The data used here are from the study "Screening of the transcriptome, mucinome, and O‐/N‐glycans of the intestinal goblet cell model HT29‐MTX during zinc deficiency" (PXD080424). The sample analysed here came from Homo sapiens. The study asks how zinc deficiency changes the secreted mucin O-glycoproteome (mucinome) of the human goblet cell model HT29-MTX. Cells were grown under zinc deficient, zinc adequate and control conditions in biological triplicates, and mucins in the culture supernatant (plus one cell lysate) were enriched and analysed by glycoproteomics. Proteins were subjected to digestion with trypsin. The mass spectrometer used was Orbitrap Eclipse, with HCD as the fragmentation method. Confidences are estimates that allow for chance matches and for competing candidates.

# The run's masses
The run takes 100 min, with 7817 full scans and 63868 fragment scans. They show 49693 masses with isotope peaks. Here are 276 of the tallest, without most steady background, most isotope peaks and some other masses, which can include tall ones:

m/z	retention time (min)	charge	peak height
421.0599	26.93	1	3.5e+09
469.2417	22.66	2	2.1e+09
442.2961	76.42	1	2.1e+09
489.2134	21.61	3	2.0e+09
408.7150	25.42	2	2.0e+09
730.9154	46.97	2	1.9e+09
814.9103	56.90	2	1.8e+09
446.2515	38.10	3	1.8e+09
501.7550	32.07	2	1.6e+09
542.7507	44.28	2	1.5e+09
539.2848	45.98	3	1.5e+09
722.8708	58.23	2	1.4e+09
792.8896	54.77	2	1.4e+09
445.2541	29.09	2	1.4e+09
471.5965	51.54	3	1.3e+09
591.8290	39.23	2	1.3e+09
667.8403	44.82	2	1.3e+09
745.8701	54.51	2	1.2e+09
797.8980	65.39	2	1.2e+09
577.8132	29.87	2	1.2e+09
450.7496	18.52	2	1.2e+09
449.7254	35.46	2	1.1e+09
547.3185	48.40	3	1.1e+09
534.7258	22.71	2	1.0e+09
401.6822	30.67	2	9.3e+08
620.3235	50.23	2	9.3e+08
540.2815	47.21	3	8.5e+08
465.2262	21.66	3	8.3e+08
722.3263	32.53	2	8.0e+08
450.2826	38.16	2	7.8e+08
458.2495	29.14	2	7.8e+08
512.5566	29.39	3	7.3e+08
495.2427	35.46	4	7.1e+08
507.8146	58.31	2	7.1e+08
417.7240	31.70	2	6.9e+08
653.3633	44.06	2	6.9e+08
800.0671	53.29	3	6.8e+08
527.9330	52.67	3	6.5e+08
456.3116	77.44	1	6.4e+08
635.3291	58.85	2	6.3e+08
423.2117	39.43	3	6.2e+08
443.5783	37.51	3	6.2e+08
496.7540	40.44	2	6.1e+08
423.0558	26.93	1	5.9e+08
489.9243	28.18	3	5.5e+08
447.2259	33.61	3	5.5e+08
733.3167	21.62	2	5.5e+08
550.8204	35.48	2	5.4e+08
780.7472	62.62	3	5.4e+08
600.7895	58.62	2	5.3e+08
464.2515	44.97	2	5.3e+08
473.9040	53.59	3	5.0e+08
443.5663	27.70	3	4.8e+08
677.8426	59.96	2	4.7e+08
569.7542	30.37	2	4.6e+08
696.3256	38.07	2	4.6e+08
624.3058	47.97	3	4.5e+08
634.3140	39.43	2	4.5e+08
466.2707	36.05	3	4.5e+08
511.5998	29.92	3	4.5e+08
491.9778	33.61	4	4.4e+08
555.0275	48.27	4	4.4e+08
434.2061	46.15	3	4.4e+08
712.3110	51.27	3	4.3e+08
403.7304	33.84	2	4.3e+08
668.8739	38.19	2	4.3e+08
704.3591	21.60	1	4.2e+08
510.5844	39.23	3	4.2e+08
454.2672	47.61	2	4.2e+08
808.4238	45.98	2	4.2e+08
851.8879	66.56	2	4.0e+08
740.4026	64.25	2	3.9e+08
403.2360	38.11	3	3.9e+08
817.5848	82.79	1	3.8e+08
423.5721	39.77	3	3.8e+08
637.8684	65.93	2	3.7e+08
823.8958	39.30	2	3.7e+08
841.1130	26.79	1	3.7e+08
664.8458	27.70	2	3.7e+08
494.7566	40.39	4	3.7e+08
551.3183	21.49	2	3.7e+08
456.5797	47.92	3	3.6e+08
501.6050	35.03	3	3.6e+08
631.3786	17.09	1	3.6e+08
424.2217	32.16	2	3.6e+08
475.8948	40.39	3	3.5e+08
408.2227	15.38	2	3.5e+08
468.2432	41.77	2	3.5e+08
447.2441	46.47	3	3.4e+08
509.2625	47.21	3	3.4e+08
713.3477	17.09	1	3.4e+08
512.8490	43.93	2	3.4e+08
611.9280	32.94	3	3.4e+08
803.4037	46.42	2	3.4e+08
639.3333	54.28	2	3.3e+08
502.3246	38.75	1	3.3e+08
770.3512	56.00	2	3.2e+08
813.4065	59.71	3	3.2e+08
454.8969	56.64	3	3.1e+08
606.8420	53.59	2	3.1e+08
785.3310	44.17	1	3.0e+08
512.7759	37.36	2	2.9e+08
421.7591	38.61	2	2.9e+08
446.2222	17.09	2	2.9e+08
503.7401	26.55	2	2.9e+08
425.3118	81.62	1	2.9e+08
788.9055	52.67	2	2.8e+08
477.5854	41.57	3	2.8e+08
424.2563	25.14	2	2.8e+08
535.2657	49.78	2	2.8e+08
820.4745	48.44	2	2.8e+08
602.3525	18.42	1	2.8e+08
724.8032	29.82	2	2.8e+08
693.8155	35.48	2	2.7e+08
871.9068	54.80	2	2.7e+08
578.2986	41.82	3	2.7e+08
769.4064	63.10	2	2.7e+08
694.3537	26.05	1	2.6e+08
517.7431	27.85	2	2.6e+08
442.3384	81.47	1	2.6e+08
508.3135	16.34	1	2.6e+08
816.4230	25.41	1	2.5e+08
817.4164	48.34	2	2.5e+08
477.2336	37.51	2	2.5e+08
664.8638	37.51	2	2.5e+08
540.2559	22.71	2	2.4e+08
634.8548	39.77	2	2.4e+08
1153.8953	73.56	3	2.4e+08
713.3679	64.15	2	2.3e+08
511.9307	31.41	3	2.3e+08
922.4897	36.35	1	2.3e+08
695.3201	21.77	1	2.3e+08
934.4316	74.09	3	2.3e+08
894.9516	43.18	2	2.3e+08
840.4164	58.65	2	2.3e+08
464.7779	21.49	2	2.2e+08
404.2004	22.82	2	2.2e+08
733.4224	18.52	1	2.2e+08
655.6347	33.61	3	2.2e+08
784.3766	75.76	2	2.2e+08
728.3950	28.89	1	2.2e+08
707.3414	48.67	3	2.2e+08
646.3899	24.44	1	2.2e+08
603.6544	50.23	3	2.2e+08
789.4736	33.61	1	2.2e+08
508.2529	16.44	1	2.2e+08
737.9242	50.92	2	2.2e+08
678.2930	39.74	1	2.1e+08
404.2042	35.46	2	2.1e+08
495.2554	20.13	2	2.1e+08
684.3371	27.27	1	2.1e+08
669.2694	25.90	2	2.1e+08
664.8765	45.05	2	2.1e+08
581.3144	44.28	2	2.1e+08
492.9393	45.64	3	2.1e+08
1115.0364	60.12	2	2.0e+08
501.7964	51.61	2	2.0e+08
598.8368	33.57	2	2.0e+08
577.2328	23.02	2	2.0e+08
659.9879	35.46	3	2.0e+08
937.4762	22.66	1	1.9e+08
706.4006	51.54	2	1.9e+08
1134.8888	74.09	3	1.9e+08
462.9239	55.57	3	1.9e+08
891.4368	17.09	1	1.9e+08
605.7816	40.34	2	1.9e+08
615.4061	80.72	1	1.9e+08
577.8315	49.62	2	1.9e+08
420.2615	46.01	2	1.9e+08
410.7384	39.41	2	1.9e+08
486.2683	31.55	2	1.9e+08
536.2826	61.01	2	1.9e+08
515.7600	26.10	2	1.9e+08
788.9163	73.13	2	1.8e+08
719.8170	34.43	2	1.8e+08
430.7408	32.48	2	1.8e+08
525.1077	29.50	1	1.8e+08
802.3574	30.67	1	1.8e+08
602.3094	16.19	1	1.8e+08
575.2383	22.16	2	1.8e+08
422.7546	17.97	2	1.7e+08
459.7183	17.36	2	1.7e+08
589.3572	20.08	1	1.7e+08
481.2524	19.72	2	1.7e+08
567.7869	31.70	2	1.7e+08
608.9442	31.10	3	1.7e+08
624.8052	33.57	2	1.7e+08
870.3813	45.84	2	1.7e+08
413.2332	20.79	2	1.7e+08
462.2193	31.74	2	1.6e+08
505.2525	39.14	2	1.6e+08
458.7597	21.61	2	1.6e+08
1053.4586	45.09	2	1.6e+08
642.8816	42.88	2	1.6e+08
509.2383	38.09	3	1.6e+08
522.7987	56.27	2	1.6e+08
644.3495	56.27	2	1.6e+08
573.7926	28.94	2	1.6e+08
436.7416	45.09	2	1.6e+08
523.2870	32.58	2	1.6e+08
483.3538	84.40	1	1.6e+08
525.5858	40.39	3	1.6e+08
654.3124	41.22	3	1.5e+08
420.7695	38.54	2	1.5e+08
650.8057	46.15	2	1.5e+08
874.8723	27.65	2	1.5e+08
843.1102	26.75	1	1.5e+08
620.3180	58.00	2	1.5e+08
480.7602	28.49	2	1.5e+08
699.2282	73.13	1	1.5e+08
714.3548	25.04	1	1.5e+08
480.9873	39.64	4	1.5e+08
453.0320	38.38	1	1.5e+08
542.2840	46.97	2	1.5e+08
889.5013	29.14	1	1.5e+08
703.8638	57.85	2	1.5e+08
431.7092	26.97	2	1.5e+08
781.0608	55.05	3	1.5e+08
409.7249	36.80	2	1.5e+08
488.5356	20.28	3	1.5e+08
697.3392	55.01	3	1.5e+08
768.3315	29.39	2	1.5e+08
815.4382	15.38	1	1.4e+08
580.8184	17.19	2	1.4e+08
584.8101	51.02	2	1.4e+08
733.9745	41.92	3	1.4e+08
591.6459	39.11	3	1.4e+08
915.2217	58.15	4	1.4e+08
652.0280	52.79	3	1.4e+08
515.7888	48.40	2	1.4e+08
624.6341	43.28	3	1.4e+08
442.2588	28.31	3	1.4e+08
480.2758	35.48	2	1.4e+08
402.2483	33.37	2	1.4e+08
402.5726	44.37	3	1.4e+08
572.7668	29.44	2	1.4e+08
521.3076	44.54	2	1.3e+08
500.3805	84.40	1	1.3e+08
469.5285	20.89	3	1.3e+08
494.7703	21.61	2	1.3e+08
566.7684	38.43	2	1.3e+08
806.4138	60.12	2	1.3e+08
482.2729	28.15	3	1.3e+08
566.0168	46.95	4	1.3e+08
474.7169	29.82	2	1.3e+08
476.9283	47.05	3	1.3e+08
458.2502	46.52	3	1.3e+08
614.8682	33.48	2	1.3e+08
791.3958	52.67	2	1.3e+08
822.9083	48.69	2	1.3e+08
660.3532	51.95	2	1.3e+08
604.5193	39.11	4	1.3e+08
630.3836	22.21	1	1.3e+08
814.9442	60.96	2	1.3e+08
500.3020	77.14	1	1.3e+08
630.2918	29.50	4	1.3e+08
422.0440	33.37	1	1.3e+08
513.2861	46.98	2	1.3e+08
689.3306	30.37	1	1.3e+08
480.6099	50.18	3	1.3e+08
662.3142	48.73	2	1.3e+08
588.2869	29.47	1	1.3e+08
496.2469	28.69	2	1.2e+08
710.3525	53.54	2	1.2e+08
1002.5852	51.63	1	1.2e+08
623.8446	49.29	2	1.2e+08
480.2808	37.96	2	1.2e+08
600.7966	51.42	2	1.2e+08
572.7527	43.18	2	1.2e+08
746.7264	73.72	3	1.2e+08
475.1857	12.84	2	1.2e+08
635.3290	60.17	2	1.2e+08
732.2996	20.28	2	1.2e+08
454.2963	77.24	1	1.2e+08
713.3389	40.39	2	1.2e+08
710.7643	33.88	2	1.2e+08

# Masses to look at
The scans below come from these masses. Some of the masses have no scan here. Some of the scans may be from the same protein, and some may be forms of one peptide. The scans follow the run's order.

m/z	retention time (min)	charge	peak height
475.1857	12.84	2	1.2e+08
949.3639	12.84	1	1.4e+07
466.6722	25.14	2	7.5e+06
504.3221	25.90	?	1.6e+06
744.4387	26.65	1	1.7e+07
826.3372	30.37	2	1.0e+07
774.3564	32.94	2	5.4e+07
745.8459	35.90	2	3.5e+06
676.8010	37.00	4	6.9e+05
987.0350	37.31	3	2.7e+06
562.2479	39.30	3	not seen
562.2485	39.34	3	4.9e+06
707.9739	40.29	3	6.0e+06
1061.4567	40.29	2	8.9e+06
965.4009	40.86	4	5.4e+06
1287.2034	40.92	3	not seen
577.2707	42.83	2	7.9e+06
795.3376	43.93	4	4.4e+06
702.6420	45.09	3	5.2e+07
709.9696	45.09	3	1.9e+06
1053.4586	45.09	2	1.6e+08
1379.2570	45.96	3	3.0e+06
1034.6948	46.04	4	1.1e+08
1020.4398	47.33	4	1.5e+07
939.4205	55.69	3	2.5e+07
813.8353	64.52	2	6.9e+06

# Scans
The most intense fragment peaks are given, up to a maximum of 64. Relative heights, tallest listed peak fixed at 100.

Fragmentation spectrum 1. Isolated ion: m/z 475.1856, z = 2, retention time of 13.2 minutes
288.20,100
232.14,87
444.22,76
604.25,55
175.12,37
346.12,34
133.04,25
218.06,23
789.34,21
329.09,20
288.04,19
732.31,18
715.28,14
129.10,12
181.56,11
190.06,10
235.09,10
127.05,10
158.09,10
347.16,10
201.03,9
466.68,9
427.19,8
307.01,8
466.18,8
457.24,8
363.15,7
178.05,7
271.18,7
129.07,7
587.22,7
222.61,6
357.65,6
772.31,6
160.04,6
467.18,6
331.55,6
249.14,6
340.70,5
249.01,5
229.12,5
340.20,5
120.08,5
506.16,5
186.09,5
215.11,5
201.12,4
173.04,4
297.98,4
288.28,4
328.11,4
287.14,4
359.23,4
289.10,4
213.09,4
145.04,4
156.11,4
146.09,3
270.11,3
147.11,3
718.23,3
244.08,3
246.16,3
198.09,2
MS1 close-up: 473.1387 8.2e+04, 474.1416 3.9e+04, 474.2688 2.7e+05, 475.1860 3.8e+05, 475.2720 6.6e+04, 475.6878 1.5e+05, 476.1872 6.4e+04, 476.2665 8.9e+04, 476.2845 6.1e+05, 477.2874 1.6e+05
Matched peaks: 175.12 y1, 232.14 y2, 347.16 y3, 444.22 y4, 222.61 y4++, 604.25 y5, 732.31 y6, 789.34 y7, 218.06 b2, 346.12 b3, 718.23 b6, 158.09 y1-NH3, 215.11 y2-NH3, 427.19 y4-NH3, 587.22 y5-NH3, 715.28 y6-NH3, 357.65 y6-H2O++, 772.31 y7-NH3, 328.11 b3-H2O, 329.09 b3-NH3, 133.04 a1, 190.06 a2, 466.18 parent-H2O++, 186.09 internal-GQ, 213.09 internal-PD, 270.11 internal-PDG, 466.68 parent-H2O++ isotope
Assignment: C[+57.0215]GQC[+57.0215]PDGR
How sure: very high, 99%

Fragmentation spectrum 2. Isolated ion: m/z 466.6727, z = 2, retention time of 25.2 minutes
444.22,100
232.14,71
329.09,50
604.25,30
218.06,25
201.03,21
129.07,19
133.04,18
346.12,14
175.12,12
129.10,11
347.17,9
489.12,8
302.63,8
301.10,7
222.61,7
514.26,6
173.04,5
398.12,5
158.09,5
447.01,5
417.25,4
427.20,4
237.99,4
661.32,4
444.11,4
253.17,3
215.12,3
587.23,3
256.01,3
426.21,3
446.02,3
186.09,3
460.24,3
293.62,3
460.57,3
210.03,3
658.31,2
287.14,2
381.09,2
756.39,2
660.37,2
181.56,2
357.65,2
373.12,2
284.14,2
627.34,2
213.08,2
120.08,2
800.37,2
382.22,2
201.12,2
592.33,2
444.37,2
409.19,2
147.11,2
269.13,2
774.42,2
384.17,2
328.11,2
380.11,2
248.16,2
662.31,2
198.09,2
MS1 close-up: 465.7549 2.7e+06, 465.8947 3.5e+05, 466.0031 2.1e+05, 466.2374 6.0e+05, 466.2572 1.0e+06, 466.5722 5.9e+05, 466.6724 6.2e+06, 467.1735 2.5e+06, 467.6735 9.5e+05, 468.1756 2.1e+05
Against scan 1, the neutral mass is about 17.03 Da lighter. The peaks in common include that scan's y1, y2, y3, y4, y4++ and y5. Shifted by that mass: scan 1's b2 to 201.03, b3 to 329.09.
Matched peaks: 175.12 y1, 232.14 y2, 347.17 y3, 444.22 y4, 222.61 y4++, 604.25 y5, 302.63 y5++, 201.03 b2, 329.09 b3, 489.12 b4, 158.09 y1-NH3, 215.12 y2-NH3, 426.21 y4-H2O, 587.23 y5-NH3, 293.62 y5-H2O++, 357.65 y6-H2O++, 173.04 a2, 301.10 a3, 186.09 internal-GQ, 346.12 internal-GQC[+57.0215], 373.12 internal-C[+57.0215]PD, 133.04 imm. C(cam)
Assignment: C[+39.9949]GQC[+57.0215]PDGR
How sure: moderate, 75%
Runners-up: something else (very low, 25%)

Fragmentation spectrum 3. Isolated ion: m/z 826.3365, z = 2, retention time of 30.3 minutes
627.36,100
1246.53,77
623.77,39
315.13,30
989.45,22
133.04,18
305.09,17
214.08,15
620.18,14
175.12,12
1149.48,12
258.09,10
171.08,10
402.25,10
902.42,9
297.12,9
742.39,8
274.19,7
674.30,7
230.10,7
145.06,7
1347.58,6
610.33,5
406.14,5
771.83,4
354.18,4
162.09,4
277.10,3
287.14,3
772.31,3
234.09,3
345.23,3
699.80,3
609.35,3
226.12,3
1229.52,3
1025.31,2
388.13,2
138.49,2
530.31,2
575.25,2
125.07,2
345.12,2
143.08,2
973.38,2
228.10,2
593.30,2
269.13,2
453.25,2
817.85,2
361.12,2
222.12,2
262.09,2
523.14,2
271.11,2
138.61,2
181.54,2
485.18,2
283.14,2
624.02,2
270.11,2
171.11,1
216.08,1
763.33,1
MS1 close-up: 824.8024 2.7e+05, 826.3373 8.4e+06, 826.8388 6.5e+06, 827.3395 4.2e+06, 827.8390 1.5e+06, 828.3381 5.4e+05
Matched peaks: 175.12 y1, 274.19 y2, 345.23 y3, 402.25 y4, 530.31 y5, 627.36 y6, 742.39 y7, 902.42 y8, 989.45 y9, 1149.48 y10, 575.25 y10++, 1246.53 y11, 623.77 y11++, 1347.58 y12, 674.30 y12++, 145.06 b2, 305.09 b3, 406.14 b4, 1025.31 b9, 610.33 y6-NH3, 1229.52 y11-NH3, 388.13 b4-H2O, 485.18 b5-H2O, 277.10 a3, 226.12 internal-PQ, 230.10 internal-PC[+57.0215]-CO, 234.09 internal-C[+57.0215]T-CO, 258.09 internal-PC[+57.0215], 262.09 internal-C[+57.0215]T, 283.14 internal-PQG, 345.12 internal-PC[+57.0215]S, 354.18 internal-PQGA, 453.25 internal-PQGAV, 620.18 internal-PC[+57.0215]SC[+57.0215]D, 133.04 imm. C(cam)
Assignment: SGC[+57.0215]TPC[+57.0215]SC[+57.0215]DPQGAVR
How sure: very high, 99%

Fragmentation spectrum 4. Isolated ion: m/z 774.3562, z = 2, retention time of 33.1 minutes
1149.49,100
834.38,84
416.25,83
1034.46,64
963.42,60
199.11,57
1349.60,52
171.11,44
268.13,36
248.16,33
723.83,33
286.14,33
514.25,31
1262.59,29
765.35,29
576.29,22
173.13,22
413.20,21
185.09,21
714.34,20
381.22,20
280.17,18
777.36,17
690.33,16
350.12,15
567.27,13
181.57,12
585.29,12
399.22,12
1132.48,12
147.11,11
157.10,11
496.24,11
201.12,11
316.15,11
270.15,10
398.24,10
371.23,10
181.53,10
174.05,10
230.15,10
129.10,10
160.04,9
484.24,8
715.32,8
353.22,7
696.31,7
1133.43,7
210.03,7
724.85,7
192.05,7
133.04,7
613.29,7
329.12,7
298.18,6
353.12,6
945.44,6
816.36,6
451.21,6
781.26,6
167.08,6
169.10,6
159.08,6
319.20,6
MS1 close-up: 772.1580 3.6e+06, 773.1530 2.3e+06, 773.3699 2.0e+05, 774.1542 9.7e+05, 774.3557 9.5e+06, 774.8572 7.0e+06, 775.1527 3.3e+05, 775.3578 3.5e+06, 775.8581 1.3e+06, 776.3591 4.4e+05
Matched peaks: 147.11 y1, 248.16 y2, 319.20 y3, 416.25 y4, 576.29 y5, 690.33 y6, 777.36 y7, 834.38 y8, 963.42 y9, 1034.46 y10, 1149.49 y11, 1349.60 y13, 723.83 y14++, 199.11 b2, 286.14 b3, 399.22 b4, 514.25 b5, 585.29 b6, 714.34 b7, 129.10 y1-H2O, 230.15 y2-H2O, 398.24 y4-H2O, 715.32 y14-NH3++, 268.13 b3-H2O, 381.22 b4-H2O, 496.24 b5-H2O, 696.31 b7-H2O, 171.11 a2, 371.23 a4, 765.35 parent-H2O++, 157.10 internal-PS-CO, 167.08 internal-PS-H2O, 169.10 internal-PA, 173.13 internal-SL-CO, 185.09 internal-PS, 201.12 internal-SL, 270.15 internal-PAT, 280.17 internal-PSL-H2O, 298.18 internal-PSL, 316.15 internal-SLD, 413.20 internal-PSLD, 484.24 internal-PSLDA, 133.04 imm. C(cam)
Assignment: TPSLDAEGSNC[+57.0215]PATK
How sure: very high, 99%

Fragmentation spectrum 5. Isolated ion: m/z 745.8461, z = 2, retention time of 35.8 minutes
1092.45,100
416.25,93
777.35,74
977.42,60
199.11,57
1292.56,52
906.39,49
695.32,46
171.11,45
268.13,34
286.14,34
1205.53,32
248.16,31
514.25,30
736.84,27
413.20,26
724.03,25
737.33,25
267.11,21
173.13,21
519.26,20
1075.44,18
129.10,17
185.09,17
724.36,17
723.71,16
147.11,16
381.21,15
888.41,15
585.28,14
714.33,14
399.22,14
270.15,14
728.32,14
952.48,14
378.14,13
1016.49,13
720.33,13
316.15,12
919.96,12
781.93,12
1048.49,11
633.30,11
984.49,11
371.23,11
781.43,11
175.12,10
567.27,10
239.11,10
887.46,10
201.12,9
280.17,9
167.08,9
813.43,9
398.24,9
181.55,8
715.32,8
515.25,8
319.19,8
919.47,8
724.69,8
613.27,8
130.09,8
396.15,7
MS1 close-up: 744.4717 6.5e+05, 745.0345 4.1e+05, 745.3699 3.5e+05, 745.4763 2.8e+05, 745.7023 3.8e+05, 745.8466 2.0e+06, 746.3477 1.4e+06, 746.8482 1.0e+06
Against scan 4, this peptide measures about 57.02 Da lighter. Shared peaks include that scan's b4, b5, b6, b7, y1, y2, y3 and y4. Moved by the same mass: scan 4's y5 to 519.26, y6 to 633.30, y7 to 720.33, y8 to 777.35, y9 to 906.39.
Matched peaks: 147.11 y1, 248.16 y2, 319.19 y3, 416.25 y4, 519.26 y5, 633.30 y6, 720.33 y7, 777.35 y8, 906.39 y9, 977.42 y10, 1092.45 y11, 1205.53 y12, 1292.56 y13, 695.32 y14++, 199.11 b2, 286.14 b3, 399.22 b4, 514.25 b5, 585.28 b6, 714.33 b7, 1075.44 b11, 129.10 y1-H2O, 130.09 y1-NH3, 398.24 y4-H2O, 268.13 b3-H2O, 381.21 b4-H2O, 567.27 b6-H2O, 171.11 a2, 371.23 a4, 736.84 parent-H2O++, 737.33 parent-NH3++, 167.08 internal-PS-H2O, 173.13 internal-SL-CO, 185.09 internal-PS, 201.12 internal-SL, 270.15 internal-PAT, 316.15 internal-SLD, 413.20 internal-PSLD
Assignment: TPSLDAEGSNCPATK
How sure: very high, 99%

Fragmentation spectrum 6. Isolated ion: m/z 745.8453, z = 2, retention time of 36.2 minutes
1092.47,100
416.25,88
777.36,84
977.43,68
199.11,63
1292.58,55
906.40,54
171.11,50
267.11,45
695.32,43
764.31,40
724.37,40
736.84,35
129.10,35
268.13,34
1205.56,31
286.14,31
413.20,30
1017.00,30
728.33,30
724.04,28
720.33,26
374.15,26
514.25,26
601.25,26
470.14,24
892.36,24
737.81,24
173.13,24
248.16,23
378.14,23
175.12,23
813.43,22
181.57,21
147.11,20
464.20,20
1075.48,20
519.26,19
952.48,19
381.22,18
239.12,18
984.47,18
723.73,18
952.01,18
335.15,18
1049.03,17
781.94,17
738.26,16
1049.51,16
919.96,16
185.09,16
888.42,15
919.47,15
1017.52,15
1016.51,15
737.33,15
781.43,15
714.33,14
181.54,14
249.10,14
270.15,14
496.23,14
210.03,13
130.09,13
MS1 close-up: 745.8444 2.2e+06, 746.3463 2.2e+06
The same precursor as scan 5 and at about the same time. Shared peaks include scan 5's y5, y7, y8, y9, y10, y11, y13 and y14++.
Matched peaks: 147.11 y1, 248.16 y2, 416.25 y4, 519.26 y5, 720.33 y7, 777.36 y8, 906.40 y9, 977.43 y10, 1092.47 y11, 1205.56 y12, 1292.58 y13, 695.32 y14++, 199.11 b2, 286.14 b3, 514.25 b5, 714.33 b7, 129.10 y1-H2O, 130.09 y1-NH3, 268.13 b3-H2O, 381.22 b4-H2O, 496.23 b5-H2O, 171.11 a2, 736.84 parent-H2O++, 737.33 parent-NH3++, 185.09 internal-PS, 270.15 internal-PAT, 413.20 internal-PSLD
Assignment: TPSLDAEGSNCPATK
How sure: very high, 99%

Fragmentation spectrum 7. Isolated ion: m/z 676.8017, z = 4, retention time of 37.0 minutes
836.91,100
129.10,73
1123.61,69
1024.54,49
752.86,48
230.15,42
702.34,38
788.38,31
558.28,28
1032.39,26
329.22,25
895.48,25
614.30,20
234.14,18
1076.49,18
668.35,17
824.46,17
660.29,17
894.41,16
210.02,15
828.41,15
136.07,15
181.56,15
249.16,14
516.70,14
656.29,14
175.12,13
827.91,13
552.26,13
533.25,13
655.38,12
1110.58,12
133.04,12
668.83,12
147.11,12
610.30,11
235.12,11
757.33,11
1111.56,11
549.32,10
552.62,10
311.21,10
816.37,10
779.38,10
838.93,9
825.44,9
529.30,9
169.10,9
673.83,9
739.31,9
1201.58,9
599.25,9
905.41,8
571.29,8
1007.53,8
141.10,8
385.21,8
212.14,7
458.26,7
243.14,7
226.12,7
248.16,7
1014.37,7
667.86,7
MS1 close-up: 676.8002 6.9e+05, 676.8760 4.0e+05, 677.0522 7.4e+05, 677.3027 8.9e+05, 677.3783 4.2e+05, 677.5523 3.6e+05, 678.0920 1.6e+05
Matched peaks: 175.12 y1, 655.38 y7, 673.83 y12++, 702.34 y13++, 752.86 y14++, 788.38 y15++, 836.91 y16++, 558.28 y16+++, 894.41 y17++, 235.12 b2, 599.25 b6, 656.29 b7, 757.33 b8, 1032.39 b10, 516.70 b10++, 1201.58 y11-NH3, 779.38 y15-H2O++, 827.91 y16-H2O++, 739.31 b8-H2O, 1014.37 b10-H2O, 133.04 imm. C(cam), 136.07 imm. Y, 828.41 y16-H2O++ isotope
Assignment: PHGSYGGTC[+57.0215]DPATGQC[+57.0215]SC[+57.0215]RPGVGGLR
How sure: high, 90%

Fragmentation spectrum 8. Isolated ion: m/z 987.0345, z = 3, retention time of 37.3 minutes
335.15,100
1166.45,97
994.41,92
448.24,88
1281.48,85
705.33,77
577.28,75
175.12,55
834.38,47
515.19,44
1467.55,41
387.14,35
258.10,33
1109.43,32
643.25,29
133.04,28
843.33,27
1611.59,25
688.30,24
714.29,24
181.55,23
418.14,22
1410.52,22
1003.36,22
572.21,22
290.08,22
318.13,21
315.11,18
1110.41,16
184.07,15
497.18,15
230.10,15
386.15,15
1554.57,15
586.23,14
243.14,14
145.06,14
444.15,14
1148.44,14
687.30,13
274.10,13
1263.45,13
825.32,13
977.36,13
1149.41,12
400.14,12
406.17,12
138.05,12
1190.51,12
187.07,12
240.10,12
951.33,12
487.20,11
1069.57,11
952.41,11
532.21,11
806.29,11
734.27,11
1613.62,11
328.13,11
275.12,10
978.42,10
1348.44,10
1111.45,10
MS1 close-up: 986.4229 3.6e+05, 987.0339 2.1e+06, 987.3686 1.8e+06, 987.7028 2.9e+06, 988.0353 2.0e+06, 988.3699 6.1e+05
Matched peaks: 175.12 y1, 335.15 y2, 448.24 y3, 577.28 y4, 705.33 y5, 834.38 y6, 994.41 y7, 1109.43 y8, 1166.45 y9, 1281.48 y10, 1410.52 y11, 1467.55 y12, 734.27 y12++, 1554.57 y13, 1611.59 y14, 806.29 y14++, 386.15 b4, 515.19 b5, 643.25 b6, 714.29 b7, 843.33 b8, 1003.36 b9, 318.13 y2-NH3, 688.30 y5-NH3, 977.36 y7-NH3, 1148.44 y9-H2O, 1149.41 y9-NH3, 1263.45 y10-H2O, 497.18 b5-H2O, 825.32 b8-H2O, 487.20 a5, 145.06 internal-GS, 187.07 internal-GE, 290.08 internal-C[+57.0215]E, 315.11 internal-GPC[+57.0215], 444.15 internal-GPC[+57.0215]E, 586.23 internal-PC[+57.0215]EQA, 133.04 imm. C(cam)
Assignment: AGPC[+57.0215]EQAEC[+57.0215]GSGGSGSGEDGDC[+57.0215]EQELC[+57.0215]R
How sure: very high, 99%

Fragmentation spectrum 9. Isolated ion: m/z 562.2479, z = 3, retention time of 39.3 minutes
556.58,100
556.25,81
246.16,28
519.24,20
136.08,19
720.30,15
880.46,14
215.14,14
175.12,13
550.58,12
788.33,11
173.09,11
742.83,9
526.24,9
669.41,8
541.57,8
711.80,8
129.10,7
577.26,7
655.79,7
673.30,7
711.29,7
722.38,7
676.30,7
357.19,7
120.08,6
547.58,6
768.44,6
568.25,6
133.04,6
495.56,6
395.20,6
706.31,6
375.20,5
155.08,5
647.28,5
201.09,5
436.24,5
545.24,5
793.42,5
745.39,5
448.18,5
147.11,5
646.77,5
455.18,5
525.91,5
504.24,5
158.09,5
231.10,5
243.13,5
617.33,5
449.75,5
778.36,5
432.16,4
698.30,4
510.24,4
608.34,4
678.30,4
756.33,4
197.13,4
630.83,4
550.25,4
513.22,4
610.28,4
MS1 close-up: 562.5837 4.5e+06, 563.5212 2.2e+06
Matched peaks: nothing assigned
Assignment: unidentified

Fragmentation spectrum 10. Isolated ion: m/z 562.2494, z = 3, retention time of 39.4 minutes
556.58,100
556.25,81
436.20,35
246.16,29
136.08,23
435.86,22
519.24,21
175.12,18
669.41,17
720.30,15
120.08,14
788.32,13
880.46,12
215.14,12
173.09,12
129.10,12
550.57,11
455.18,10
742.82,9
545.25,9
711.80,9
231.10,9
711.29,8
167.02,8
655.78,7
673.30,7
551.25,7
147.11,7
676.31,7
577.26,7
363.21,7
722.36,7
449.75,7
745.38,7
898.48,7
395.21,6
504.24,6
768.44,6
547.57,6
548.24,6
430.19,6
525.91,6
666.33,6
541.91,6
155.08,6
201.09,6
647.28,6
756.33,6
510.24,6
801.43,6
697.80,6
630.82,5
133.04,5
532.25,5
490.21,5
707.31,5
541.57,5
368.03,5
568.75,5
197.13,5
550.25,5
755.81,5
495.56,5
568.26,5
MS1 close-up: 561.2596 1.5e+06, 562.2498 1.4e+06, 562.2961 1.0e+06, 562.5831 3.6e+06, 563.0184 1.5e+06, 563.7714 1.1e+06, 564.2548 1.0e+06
Matched peaks: nothing assigned
Assignment: not identified

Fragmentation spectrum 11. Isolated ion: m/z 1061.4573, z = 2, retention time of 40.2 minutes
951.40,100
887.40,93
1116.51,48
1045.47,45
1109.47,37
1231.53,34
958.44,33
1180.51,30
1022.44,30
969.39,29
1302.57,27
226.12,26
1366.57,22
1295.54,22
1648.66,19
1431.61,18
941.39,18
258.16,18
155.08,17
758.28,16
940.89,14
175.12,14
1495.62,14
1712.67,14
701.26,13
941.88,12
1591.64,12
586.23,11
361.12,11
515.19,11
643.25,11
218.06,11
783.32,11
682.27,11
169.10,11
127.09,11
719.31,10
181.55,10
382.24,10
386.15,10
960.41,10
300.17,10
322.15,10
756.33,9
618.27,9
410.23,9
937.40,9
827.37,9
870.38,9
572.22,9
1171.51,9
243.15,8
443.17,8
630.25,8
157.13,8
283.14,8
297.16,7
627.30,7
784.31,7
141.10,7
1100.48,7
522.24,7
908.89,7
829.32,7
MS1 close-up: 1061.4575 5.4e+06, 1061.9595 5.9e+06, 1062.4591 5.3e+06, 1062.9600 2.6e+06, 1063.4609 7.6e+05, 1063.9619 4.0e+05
Matched peaks: 175.12 y1, 322.15 y2, 522.24 y4, 682.27 y5, 783.32 y6, 951.40 y8, 1022.44 y9, 1109.47 y10, 1180.51 y11, 1295.54 y12, 1366.57 y13, 1495.62 y14, 1712.67 y16, 940.89 y18++, 969.39 y19++, 410.23 b5, 627.30 b7, 756.33 b8, 827.37 b9, 1100.48 b12, 1171.51 b13, 258.16 y2-CH4SO, 618.27 y5-CH4SO, 719.31 y6-CH4SO, 887.40 y8-CH4SO, 958.44 y9-CH4SO, 1045.47 y10-CH4SO, 1116.51 y11-CH4SO, 1231.53 y12-CH4SO, 1302.57 y13-CH4SO, 1431.61 y14-CH4SO, 1591.64 y15-CH4SO, 1648.66 y16-CH4SO, 937.40 y19-CH4SO++, 157.13 a2, 382.24 a5, 226.12 internal-GPA, 283.14 internal-GPAG, 361.12 internal-C[+57.0215]EA, 386.15 internal-PAGC[+57.0215], 515.19 internal-PAGC[+57.0215]E, 586.23 internal-PAGC[+57.0215]EA, 630.25 internal-PATC[+57.0215]AE, 941.39 y18++ isotope
Assignment: ALGPAGC[+57.0215]EADASAPATC[+57.0215]AEM[+15.9949]R
How sure: very high, 99%

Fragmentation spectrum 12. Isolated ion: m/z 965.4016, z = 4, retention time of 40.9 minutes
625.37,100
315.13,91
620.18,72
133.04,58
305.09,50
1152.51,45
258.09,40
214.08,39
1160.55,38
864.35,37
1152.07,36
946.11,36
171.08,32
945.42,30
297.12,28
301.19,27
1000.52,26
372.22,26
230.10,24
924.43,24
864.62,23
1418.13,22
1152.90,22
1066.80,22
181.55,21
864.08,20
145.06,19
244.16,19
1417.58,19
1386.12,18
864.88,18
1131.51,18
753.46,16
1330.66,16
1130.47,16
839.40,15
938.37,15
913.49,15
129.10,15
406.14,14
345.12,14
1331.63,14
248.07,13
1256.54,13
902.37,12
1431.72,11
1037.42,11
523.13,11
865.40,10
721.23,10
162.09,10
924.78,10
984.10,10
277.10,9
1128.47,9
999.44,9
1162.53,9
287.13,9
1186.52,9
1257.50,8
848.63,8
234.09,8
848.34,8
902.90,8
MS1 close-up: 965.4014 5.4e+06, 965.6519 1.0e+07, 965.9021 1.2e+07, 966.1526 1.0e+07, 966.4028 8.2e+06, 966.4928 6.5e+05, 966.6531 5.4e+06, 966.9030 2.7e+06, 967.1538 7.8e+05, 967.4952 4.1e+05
Compared with scan 3, the neutral mass is about 2206.92 Da heavier. Shared peaks include scan 3's b2, b3 and b4.
Matched peaks: 244.16 y2, 301.19 y3, 372.22 y4, 625.37 y7, 753.46 y8, 913.49 y9, 1000.52 y10, 1160.55 y11, 1330.66 y13, 1431.72 y14, 945.42 y26+++, 145.06 b2, 305.09 b3, 406.14 b4, 129.10 y1-H2O, 277.10 a3, 345.12 internal-PC[+57.0215]S, 523.13 internal-C[+57.0215]SC[+57.0215]D, 620.18 internal-PC[+57.0215]SC[+57.0215]D, 133.04 imm. C(cam)
Assignment: SGC[+57.0215]TPC[+57.0215]SC[+57.0215]DPQGAVRDDC[+57.0215]EQM[+15.9949]TGLC[+57.0215]SC[+57.0215]KPGVAGPK
How sure: high, 90%

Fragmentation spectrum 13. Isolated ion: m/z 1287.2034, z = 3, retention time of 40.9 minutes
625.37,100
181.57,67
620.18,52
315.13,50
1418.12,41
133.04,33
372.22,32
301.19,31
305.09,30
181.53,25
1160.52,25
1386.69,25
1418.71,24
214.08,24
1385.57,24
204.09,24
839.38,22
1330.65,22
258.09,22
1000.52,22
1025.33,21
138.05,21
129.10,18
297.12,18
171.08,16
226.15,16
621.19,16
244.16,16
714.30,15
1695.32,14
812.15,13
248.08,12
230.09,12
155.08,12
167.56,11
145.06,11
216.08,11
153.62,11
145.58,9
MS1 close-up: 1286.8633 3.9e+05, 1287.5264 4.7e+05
Matched peaks: 244.16 y2, 301.19 y3, 372.22 y4, 625.37 y7, 1000.52 y10, 1330.65 y13, 145.06 b2, 305.09 b3, 1025.33 b9, 129.10 y1-H2O, 226.15 y2-H2O, 620.18 internal-PC[+57.0215]SC[+57.0215]D, 133.04 imm. C(cam)
Assignment: SGC[+57.0215]TPC[+57.0215]SC[+57.0215]DPQGAVRDDC[+57.0215]EQM[+15.9949]TGLC[+57.0215]SC[+57.0215]KPGVAGPK with an M+1 precursor
How sure: moderate, 80%
Runners-up: SGC[+57.0215]TPC[+57.0215]SC[+57.0215]DPQGAVRDDC[+57.0215]EQ[+0.9840]M[+15.9949]TGLC[+57.0215]SC[+57.0215]KPGVAGPK (very low, 5%); something else (very low, 15%)

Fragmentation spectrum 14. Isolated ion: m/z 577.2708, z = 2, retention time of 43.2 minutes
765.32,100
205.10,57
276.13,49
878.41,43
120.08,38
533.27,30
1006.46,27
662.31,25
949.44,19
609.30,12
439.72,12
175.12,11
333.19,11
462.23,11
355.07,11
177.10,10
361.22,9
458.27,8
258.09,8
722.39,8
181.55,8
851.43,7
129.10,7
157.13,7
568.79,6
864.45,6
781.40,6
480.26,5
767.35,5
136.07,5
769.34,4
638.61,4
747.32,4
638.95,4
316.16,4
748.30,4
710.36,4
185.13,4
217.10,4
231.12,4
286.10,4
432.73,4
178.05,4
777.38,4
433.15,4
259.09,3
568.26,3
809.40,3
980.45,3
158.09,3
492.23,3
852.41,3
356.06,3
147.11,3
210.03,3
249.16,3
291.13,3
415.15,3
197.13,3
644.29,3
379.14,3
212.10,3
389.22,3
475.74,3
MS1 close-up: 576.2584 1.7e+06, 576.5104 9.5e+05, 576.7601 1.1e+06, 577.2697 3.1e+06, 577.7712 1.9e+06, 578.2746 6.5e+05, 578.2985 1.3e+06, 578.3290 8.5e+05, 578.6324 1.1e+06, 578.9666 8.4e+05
Matched peaks: 175.12 y1, 333.19 y3, 462.23 y4, 533.27 y5, 662.31 y6, 765.32 y7, 878.41 y8, 949.44 y9, 1006.46 y10, 205.10 b2, 276.13 b3, 389.22 b4, 492.23 b5, 158.09 y1-NH3, 316.16 y3-NH3, 644.29 y6-H2O, 747.32 y7-H2O, 748.30 y7-NH3, 177.10 a2, 568.26 parent-H2O++, 157.13 internal-AL-CO, 185.13 internal-AL, 120.08 imm. F
Assignment: FGALCEAETGR
How sure: very high, 99%

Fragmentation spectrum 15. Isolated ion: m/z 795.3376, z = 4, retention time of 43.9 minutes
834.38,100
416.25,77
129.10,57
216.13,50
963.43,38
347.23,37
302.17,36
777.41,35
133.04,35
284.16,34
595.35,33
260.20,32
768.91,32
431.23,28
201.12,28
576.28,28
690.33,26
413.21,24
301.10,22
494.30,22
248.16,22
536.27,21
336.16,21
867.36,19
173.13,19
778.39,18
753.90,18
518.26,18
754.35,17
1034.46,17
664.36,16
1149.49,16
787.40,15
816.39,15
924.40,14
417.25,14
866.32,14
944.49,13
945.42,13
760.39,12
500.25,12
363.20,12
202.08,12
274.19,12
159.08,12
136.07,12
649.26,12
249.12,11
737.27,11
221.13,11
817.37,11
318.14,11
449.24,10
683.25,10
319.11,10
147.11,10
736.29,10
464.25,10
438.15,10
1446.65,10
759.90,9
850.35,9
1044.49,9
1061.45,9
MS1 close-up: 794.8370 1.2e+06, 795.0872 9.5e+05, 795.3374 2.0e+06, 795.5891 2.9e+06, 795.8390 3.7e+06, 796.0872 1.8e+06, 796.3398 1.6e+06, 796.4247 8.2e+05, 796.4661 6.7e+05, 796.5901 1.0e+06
Compared with scan 4, this peptide measures about 1630.62 Da heavier. Shared peaks include scan 4's y2, y4, y5, y6, y8, y9, y10 and y11.
Matched peaks: 147.11 y1, 248.16 y2, 416.25 y4, 576.28 y5, 690.33 y6, 834.38 y8, 963.43 y9, 1034.46 y10, 1149.49 y11, 1446.65 y14, 159.08 b2, 319.11 b3, 683.25 b6, 867.36 b8, 924.40 b9, 129.10 y1-H2O, 302.17 y3-NH3, 945.42 y9-H2O, 301.10 b3-H2O, 737.27 b7-NH3, 850.35 b8-NH3, 413.21 internal-PSLD, 438.15 internal-C[+57.0215]YN, 133.04 imm. C(cam), 136.07 imm. Y
Assignment: ASC[+57.0215]YNSALGC[+57.0215]C[+57.0215]SDGKTPSLDAEGSNC[+57.0215]PATK
How sure: very high, 99%

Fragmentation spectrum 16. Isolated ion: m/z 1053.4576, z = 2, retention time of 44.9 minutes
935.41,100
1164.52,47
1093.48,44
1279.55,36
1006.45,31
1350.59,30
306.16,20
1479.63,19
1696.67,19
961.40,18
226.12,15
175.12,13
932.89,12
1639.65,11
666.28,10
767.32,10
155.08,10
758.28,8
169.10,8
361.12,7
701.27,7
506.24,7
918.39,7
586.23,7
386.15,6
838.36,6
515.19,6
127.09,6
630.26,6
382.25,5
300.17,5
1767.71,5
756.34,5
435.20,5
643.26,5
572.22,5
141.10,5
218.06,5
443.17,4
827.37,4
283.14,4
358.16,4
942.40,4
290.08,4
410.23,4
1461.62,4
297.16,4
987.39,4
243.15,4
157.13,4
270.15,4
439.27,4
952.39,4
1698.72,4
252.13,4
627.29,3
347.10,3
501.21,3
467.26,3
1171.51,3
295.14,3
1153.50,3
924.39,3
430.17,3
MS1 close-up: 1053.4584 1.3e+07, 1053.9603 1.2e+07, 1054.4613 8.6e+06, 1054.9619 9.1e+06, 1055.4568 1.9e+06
Against scan 11, this peptide measures about 16.00 Da lighter. Shared peaks include scan 11's b5, b7, b8, b9, b13 and y1. Moved by the same mass: that scan's y2 to 306.16, y4 to 506.24, y5 to 666.28, y6 to 767.32, y8 to 935.41.
Matched peaks: 175.12 y1, 306.16 y2, 435.20 y3, 506.24 y4, 666.28 y5, 767.32 y6, 838.36 y7, 935.41 y8, 1006.45 y9, 1093.48 y10, 1164.52 y11, 1279.55 y12, 1350.59 y13, 1479.63 y14, 1639.65 y15, 1696.67 y16, 1767.71 y17, 932.89 y18++, 961.40 y19++, 410.23 b5, 467.26 b6, 627.29 b7, 756.34 b8, 827.37 b9, 942.40 b10, 1171.51 b13, 918.39 y8-NH3, 1461.62 y14-H2O, 952.39 y19-H2O++, 924.39 b10-H2O, 1153.50 b13-H2O, 157.13 a2, 382.25 a5, 439.27 a6, 141.10 internal-PA-CO, 155.08 internal-GP, 169.10 internal-PA, 218.06 internal-GC[+57.0215], 226.12 internal-GPA, 252.13 internal-PAT-H2O, 270.15 internal-PAT, 283.14 internal-GPAG, 290.08 internal-C[+57.0215]E, 347.10 internal-GC[+57.0215]E, 361.12 internal-C[+57.0215]EA, 386.15 internal-PAGC[+57.0215], 501.21 internal-PATC[+57.0215]A, 515.19 internal-PAGC[+57.0215]E, 586.23 internal-PAGC[+57.0215]EA, 630.26 internal-PATC[+57.0215]AE
Assignment: ALGPAGC[+57.0215]EADASAPATC[+57.0215]AEMR
How sure: very high, 99%

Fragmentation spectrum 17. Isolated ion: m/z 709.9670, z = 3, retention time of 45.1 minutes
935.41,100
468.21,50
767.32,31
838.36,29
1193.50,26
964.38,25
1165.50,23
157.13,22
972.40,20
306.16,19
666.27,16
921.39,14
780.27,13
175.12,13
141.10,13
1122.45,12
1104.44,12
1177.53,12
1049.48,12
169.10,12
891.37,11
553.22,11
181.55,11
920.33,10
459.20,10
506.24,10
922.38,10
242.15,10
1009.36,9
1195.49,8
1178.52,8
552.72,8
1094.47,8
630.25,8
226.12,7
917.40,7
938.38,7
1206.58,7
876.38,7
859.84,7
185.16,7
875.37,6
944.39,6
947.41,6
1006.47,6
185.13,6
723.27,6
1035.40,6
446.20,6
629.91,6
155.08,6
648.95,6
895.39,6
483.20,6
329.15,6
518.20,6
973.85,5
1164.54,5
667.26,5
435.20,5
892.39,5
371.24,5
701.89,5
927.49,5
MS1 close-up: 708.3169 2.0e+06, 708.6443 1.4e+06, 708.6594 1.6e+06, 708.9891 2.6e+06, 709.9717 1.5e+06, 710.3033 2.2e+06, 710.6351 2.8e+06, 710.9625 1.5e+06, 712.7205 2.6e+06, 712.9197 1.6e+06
Against scan 16, this peptide measures about 21.98 Da heavier. Recurring here: that scan's y2, y3, y4, y5, y6, y7, y8 and y11. Moved by the same mass, divided by the ion's charge: that scan's b10 to 964.38, b13 to 1193.50, y19++ to 972.40.
Matched peaks: 175.12 y1, 306.16 y2, 435.20 y3, 506.24 y4, 666.27 y5, 767.32 y6, 838.36 y7, 935.41 y8, 468.21 y8++, 1164.54 y11, 859.84 y16++, 972.40 y19++, 185.13 b2, 242.15 b3, 964.38 b10, 1035.40 b11, 1122.45 b12, 1193.50 b13, 917.40 y8-H2O, 459.20 y8-H2O++, 1104.44 b12-H2O, 157.13 a2, 1165.50 a13, 141.10 internal-PA-CO, 169.10 internal-PA, 226.12 internal-GPA, 630.25 internal-PATC[+57.0215]AE
Assignment: ALGPAGC[+57.0215]EADASAPATC[+57.0215]AEMR and a sodium ion in place of a proton (+21.982 Da), position not fixed by the fragments
How sure: high, 90%

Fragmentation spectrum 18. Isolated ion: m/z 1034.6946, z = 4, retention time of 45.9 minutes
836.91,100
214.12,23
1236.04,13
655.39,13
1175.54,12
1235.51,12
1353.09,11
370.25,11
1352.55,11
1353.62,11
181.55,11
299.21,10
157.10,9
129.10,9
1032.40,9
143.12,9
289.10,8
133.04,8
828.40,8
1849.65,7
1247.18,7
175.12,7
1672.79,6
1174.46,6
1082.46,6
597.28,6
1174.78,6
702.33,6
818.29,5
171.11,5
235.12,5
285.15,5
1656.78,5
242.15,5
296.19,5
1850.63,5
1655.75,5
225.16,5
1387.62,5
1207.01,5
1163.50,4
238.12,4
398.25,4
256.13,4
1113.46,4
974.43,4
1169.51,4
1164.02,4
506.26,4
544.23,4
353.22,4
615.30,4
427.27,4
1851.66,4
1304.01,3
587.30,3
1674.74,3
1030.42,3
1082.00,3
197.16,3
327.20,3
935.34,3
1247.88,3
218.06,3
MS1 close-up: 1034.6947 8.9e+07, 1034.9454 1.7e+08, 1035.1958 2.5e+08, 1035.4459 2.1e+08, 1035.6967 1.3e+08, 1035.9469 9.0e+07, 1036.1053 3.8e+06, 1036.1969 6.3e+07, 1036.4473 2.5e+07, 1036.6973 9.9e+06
Compared with scan 7, the neutral mass is about 1431.57 Da heavier. Shared peaks include that scan's y1, y7, y13++ and y16++.
Matched peaks: 175.12 y1, 655.39 y7, 702.33 y13++, 1672.79 y16, 836.91 y16++, 974.43 y18++, 1082.00 y21++, 1163.50 y22++, 1207.01 y23++, 157.10 b2, 214.12 b3, 327.20 b4, 398.25 b5, 615.30 b7, 1655.75 y16-NH3, 828.40 y16-NH3++, 597.28 b7-H2O, 129.10 a2, 299.21 a4, 370.25 a5, 587.30 a7, 1030.42 parent-NH3++++, 143.12 internal-GL-CO, 171.11 internal-GL, 218.06 internal-GC[+57.0215], 235.12 internal-PH, 238.12 internal-PSA-H2O, 242.15 internal-GLA, 256.13 internal-PSA, 289.10 internal-C[+57.0215]Q, 133.04 imm. C(cam)
Assignment: GVGLAGC[+57.0215]PSAC[+57.0215]QC[+57.0215]NPHGSYGGTC[+57.0215]DPATGQC[+57.0215]SC[+57.0215]RPGVGGLR
How sure: high, 90%

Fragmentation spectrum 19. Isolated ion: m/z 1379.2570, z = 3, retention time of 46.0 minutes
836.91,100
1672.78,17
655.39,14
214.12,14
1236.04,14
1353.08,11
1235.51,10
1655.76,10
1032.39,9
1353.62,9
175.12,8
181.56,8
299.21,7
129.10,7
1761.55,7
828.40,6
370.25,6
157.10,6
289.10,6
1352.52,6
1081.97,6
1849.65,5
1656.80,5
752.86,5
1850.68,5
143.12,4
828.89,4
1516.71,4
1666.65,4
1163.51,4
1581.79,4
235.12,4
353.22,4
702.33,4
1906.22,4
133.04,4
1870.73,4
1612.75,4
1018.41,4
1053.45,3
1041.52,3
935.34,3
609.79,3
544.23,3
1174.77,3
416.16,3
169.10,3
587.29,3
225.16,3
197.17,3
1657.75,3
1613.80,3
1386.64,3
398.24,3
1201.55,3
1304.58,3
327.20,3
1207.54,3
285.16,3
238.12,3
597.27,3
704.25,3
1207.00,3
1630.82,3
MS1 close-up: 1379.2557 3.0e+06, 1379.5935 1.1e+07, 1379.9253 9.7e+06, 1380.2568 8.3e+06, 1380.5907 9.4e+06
The same neutral mass as scan 18, in a different charge state and at about the same time. The peaks in common include that scan's b4, b5, y1, y7, y13++, y16, y16++ and y22++.
Matched peaks: 175.12 y1, 655.39 y7, 609.79 y11++, 702.33 y13++, 752.86 y14++, 1672.78 y16, 836.91 y16++, 1053.45 y20++, 1081.97 y21++, 1163.51 y22++, 1235.51 y24++, 157.10 b2, 214.12 b3, 327.20 b4, 398.24 b5, 1041.52 y10-NH3, 1201.55 y11-NH3, 1386.64 y13-NH3, 1655.76 y16-NH3, 828.40 y16-NH3++, 597.27 b7-H2O, 129.10 a2, 299.21 a4, 169.10 internal-PA, 235.12 internal-PH, 289.10 internal-C[+57.0215]Q, 704.25 internal-PSAC[+57.0215]QC[+57.0215], 133.04 imm. C(cam)
Assignment: GVGLAGC[+57.0215]PSAC[+57.0215]QC[+57.0215]NPHGSYGGTC[+57.0215]DPATGQC[+57.0215]SC[+57.0215]RPGVGGLR
How sure: high, 90%

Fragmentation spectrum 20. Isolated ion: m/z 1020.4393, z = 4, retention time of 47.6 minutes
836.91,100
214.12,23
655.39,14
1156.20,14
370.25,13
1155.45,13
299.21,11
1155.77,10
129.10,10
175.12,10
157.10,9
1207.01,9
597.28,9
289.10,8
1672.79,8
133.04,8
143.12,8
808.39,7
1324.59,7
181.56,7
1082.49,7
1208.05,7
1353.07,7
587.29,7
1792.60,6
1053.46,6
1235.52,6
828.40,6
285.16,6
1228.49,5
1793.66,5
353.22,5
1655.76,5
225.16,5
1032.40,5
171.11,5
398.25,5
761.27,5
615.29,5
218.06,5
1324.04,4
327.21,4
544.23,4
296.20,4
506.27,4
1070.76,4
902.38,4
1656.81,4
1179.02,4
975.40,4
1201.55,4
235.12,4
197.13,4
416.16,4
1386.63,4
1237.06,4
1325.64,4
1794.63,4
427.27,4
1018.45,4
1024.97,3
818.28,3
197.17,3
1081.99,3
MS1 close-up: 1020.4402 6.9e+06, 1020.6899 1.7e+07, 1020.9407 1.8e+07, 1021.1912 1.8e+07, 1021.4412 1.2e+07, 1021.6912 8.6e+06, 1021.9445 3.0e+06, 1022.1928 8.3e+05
Relative to scan 19, the neutral mass is about 57.02 Da lighter. Shared peaks include that scan's y1, y7, y16, y16++, y20++ and y24++. Moved by the same mass: scan 19's b3 to 157.10 (b2 here).
Matched peaks: 175.12 y1, 655.39 y7, 1672.79 y16, 836.91 y16++, 1024.97 y19++, 1053.46 y20++, 1081.99 y21++, 1207.01 y23++, 1235.52 y24++, 157.10 b2, 398.25 b5, 1201.55 y11-NH3, 1386.63 y13-NH3, 1655.76 y16-NH3, 828.40 y16-NH3++, 129.10 a2, 370.25 a5, 143.12 internal-GL-CO, 171.11 internal-GL, 214.12 internal-GVG, 218.06 internal-GC[+57.0215], 289.10 internal-C[+57.0215]Q, 416.16 internal-C[+57.0215]PSA, 133.04 imm. C(cam), 1082.49 y21++ isotope
Assignment: VGLAGC[+57.0215]PSAC[+57.0215]QC[+57.0215]NPHGSYGGTC[+57.0215]DPATGQC[+57.0215]SC[+57.0215]RPGVGGLR
How sure: high, 90%

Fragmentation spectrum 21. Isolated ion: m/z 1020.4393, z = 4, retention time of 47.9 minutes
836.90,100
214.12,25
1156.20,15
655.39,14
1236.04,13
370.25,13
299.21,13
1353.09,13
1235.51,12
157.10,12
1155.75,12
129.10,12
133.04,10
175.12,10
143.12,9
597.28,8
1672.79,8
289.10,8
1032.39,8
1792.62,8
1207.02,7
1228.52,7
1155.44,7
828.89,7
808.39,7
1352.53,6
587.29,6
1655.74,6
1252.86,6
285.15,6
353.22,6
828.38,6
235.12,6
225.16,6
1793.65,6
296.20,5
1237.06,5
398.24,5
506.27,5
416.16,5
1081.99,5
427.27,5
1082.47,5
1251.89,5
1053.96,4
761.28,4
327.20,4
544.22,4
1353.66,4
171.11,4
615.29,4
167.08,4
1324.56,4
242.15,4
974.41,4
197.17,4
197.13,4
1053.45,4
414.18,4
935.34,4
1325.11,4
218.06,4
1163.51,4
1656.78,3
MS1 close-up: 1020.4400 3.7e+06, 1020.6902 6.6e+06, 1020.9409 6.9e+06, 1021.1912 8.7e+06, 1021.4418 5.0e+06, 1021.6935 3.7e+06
Same precursor as scan 20 and at about the same time. The peaks in common include that scan's b5, y1, y7, y16, y16++, y21++, y23++ and y24++.
Matched peaks: 175.12 y1, 655.39 y7, 1672.79 y16, 836.90 y16++, 974.41 y18++, 1081.99 y21++, 1163.51 y22++, 1207.02 y23++, 1235.51 y24++, 157.10 b2, 398.24 b5, 828.38 y16-NH3++, 129.10 a2, 370.25 a5, 214.12 internal-GVG, 242.15 internal-GLA, 289.10 internal-AGC[+57.0215], 327.20 internal-VGGL, 416.16 internal-C[+57.0215]PSA, 544.22 internal-PSAC[+57.0215]Q, 133.04 imm. C(cam)
Assignment: VGLAGC[+57.0215]PSAC[+57.0215]QC[+57.0215]NPHGSYGGTC[+57.0215]DPATGQC[+57.0215]SC[+57.0215]RPGVGGLR
How sure: high, 90%

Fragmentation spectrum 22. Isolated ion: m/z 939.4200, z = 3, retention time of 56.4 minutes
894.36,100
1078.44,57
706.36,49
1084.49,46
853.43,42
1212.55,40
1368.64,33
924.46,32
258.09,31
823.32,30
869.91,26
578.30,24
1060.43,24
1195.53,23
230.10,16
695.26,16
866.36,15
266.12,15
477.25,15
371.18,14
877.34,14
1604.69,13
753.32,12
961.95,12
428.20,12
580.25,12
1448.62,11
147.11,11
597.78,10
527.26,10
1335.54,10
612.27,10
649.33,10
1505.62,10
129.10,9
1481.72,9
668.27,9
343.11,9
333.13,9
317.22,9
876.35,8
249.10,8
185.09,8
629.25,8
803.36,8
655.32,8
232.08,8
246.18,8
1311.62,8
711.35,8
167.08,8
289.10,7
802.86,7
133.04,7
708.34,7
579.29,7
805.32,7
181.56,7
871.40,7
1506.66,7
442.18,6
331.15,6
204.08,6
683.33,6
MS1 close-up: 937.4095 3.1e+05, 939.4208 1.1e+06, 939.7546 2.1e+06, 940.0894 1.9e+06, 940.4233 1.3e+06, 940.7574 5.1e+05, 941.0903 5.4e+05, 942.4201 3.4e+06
Matched peaks: 147.11 y1, 246.18 y2, 317.22 y3, 477.25 y4, 578.30 y5, 649.33 y6, 706.36 y7, 853.43 y8, 924.46 y9, 1084.49 y10, 1212.55 y11, 1311.62 y12, 1368.64 y13, 1481.72 y14, 869.91 y16++, 961.95 y18++, 266.12 b2, 695.26 b6, 823.32 b7, 894.36 b8, 1078.44 b10, 1335.54 b12, 668.27 b12++, 1448.62 b13, 1505.62 b14, 753.32 b14++, 1604.69 b15, 802.86 b15++, 129.10 y1-H2O, 1195.53 y11-NH3, 597.78 y11-H2O++, 249.10 b2-NH3, 805.32 b7-H2O, 876.35 b8-H2O, 877.34 b8-NH3, 1060.43 b10-H2O, 866.36 a8, 167.08 internal-PS-H2O, 185.09 internal-PS, 204.08 internal-C[+57.0215]A-CO, 230.10 internal-PC[+57.0215]-CO, 232.08 internal-C[+57.0215]A, 258.09 internal-PC[+57.0215], 289.10 internal-QC[+57.0215], 331.15 internal-C[+57.0215]LG, 371.18 internal-PC[+57.0215]L, 428.20 internal-PC[+57.0215]LG, 442.18 internal-PSPC[+57.0215], 527.26 internal-PC[+57.0215]LGV, 655.32 internal-PC[+57.0215]LGVQ, 133.04 imm. C(cam), 803.36 b15++ isotope
Assignment: HQGPC[+57.0215]DQAPSPC[+57.0215]LGVQC[+57.0215]AFGATC[+57.0215]AVK
How sure: very high, 99%

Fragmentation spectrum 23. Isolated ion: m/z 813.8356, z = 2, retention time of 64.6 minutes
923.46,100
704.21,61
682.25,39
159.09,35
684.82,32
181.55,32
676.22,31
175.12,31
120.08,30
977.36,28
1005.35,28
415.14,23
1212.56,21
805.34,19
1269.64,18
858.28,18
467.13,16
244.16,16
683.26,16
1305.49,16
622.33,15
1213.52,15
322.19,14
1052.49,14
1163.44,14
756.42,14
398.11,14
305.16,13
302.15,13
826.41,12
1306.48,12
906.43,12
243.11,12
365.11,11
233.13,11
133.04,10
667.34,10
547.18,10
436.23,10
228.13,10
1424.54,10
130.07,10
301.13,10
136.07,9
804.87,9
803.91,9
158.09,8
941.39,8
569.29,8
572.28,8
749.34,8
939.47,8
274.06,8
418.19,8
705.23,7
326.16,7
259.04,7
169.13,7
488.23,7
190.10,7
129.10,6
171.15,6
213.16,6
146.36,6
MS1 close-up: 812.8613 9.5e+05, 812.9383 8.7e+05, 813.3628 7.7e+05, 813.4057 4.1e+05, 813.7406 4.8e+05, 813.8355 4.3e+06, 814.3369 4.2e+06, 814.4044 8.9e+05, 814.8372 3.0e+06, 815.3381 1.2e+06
Matched peaks: 175.12 y1, 322.19 y2, 436.23 y3, 826.41 y6, 923.46 y7, 1052.49 y8, 684.82 y10++, 259.04 b2, 415.14 b3, 704.21 b5, 858.28 b7, 1005.35 b8, 1305.49 b10, 158.09 y1-NH3, 305.16 y2-NH3, 906.43 y7-NH3, 398.11 b3-NH3, 977.36 a8, 301.13 internal-WN, 302.15 internal-PGF, 749.34 internal-PGFWNF, 120.08 imm. F, 133.04 imm. C(cam), 159.09 imm. W
Assignment: C[+39.9949]DRC[+57.0215]EPGFWNFR
How sure: moderate, 75%
Runners-up: something else (very low, 25%)

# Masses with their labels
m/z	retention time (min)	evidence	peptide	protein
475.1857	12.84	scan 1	C[+57.0215]GQC[+57.0215]PDGR	AGRN
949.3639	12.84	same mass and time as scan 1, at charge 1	C[+57.0215]GQC[+57.0215]PDGR	AGRN
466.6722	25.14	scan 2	C[+39.9949]GQC[+57.0215]PDGR (uncertain)	AGRN, if the peptide is right
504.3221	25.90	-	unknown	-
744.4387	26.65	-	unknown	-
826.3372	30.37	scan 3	SGC[+57.0215]TPC[+57.0215]SC[+57.0215]DPQGAVR	AGRN
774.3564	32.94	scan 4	TPSLDAEGSNC[+57.0215]PATK	AGRN
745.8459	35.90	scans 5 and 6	TPSLDAEGSNCPATK	AGRN
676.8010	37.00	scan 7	PHGSYGGTC[+57.0215]DPATGQC[+57.0215]SC[+57.0215]RPGVGGLR	AGRN
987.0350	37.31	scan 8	AGPC[+57.0215]EQAEC[+57.0215]GSGGSGSGEDGDC[+57.0215]EQELC[+57.0215]R	AGRN
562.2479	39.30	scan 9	unknown	-
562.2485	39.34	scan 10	unknown	-
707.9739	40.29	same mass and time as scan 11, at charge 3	ALGPAGC[+57.0215]EADASAPATC[+57.0215]AEM[+15.9949]R	AGRN
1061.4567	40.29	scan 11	ALGPAGC[+57.0215]EADASAPATC[+57.0215]AEM[+15.9949]R	AGRN
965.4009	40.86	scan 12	SGC[+57.0215]TPC[+57.0215]SC[+57.0215]DPQGAVRDDC[+57.0215]EQM[+15.9949]TGLC[+57.0215]SC[+57.0215]KPGVAGPK	AGRN
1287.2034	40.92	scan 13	SGC[+57.0215]TPC[+57.0215]SC[+57.0215]DPQGAVRDDC[+57.0215]EQM[+15.9949]TGLC[+57.0215]SC[+57.0215]KPGVAGPK with an M+1 precursor (uncertain)	AGRN
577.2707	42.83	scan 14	FGALCEAETGR	AGRN
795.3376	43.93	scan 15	ASC[+57.0215]YNSALGC[+57.0215]C[+57.0215]SDGKTPSLDAEGSNC[+57.0215]PATK	AGRN
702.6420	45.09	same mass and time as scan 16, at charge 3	ALGPAGC[+57.0215]EADASAPATC[+57.0215]AEMR	AGRN
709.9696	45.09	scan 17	ALGPAGC[+57.0215]EADASAPATC[+57.0215]AEMR, carrying a sodium ion in place of a proton (+21.982 Da) at an undetermined site	AGRN
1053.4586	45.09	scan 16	ALGPAGC[+57.0215]EADASAPATC[+57.0215]AEMR	AGRN
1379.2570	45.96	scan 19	GVGLAGC[+57.0215]PSAC[+57.0215]QC[+57.0215]NPHGSYGGTC[+57.0215]DPATGQC[+57.0215]SC[+57.0215]RPGVGGLR	AGRN
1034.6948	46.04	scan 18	GVGLAGC[+57.0215]PSAC[+57.0215]QC[+57.0215]NPHGSYGGTC[+57.0215]DPATGQC[+57.0215]SC[+57.0215]RPGVGGLR	AGRN
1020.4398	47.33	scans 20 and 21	VGLAGC[+57.0215]PSAC[+57.0215]QC[+57.0215]NPHGSYGGTC[+57.0215]DPATGQC[+57.0215]SC[+57.0215]RPGVGGLR	AGRN
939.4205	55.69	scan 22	HQGPC[+57.0215]DQAPSPC[+57.0215]LGVQC[+57.0215]AFGATC[+57.0215]AVK	AGRN
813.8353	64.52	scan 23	C[+39.9949]DRC[+57.0215]EPGFWNFR (uncertain)	AGRN, if the peptide is right

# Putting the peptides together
- Scans 1, 3, 4, 5, 6, 7, 8, 11, 12, 13, 14, 15, 16, 17, 18, 19, 20, 21 and 22: 12 peptides of Agrin (AGRN, O00468). These scans cover residues 457-482, 542-552, 661-688, 783-822, 842-905 and 1103-1132 of its 2068 residues. Scans 2 and 23 may belong here too.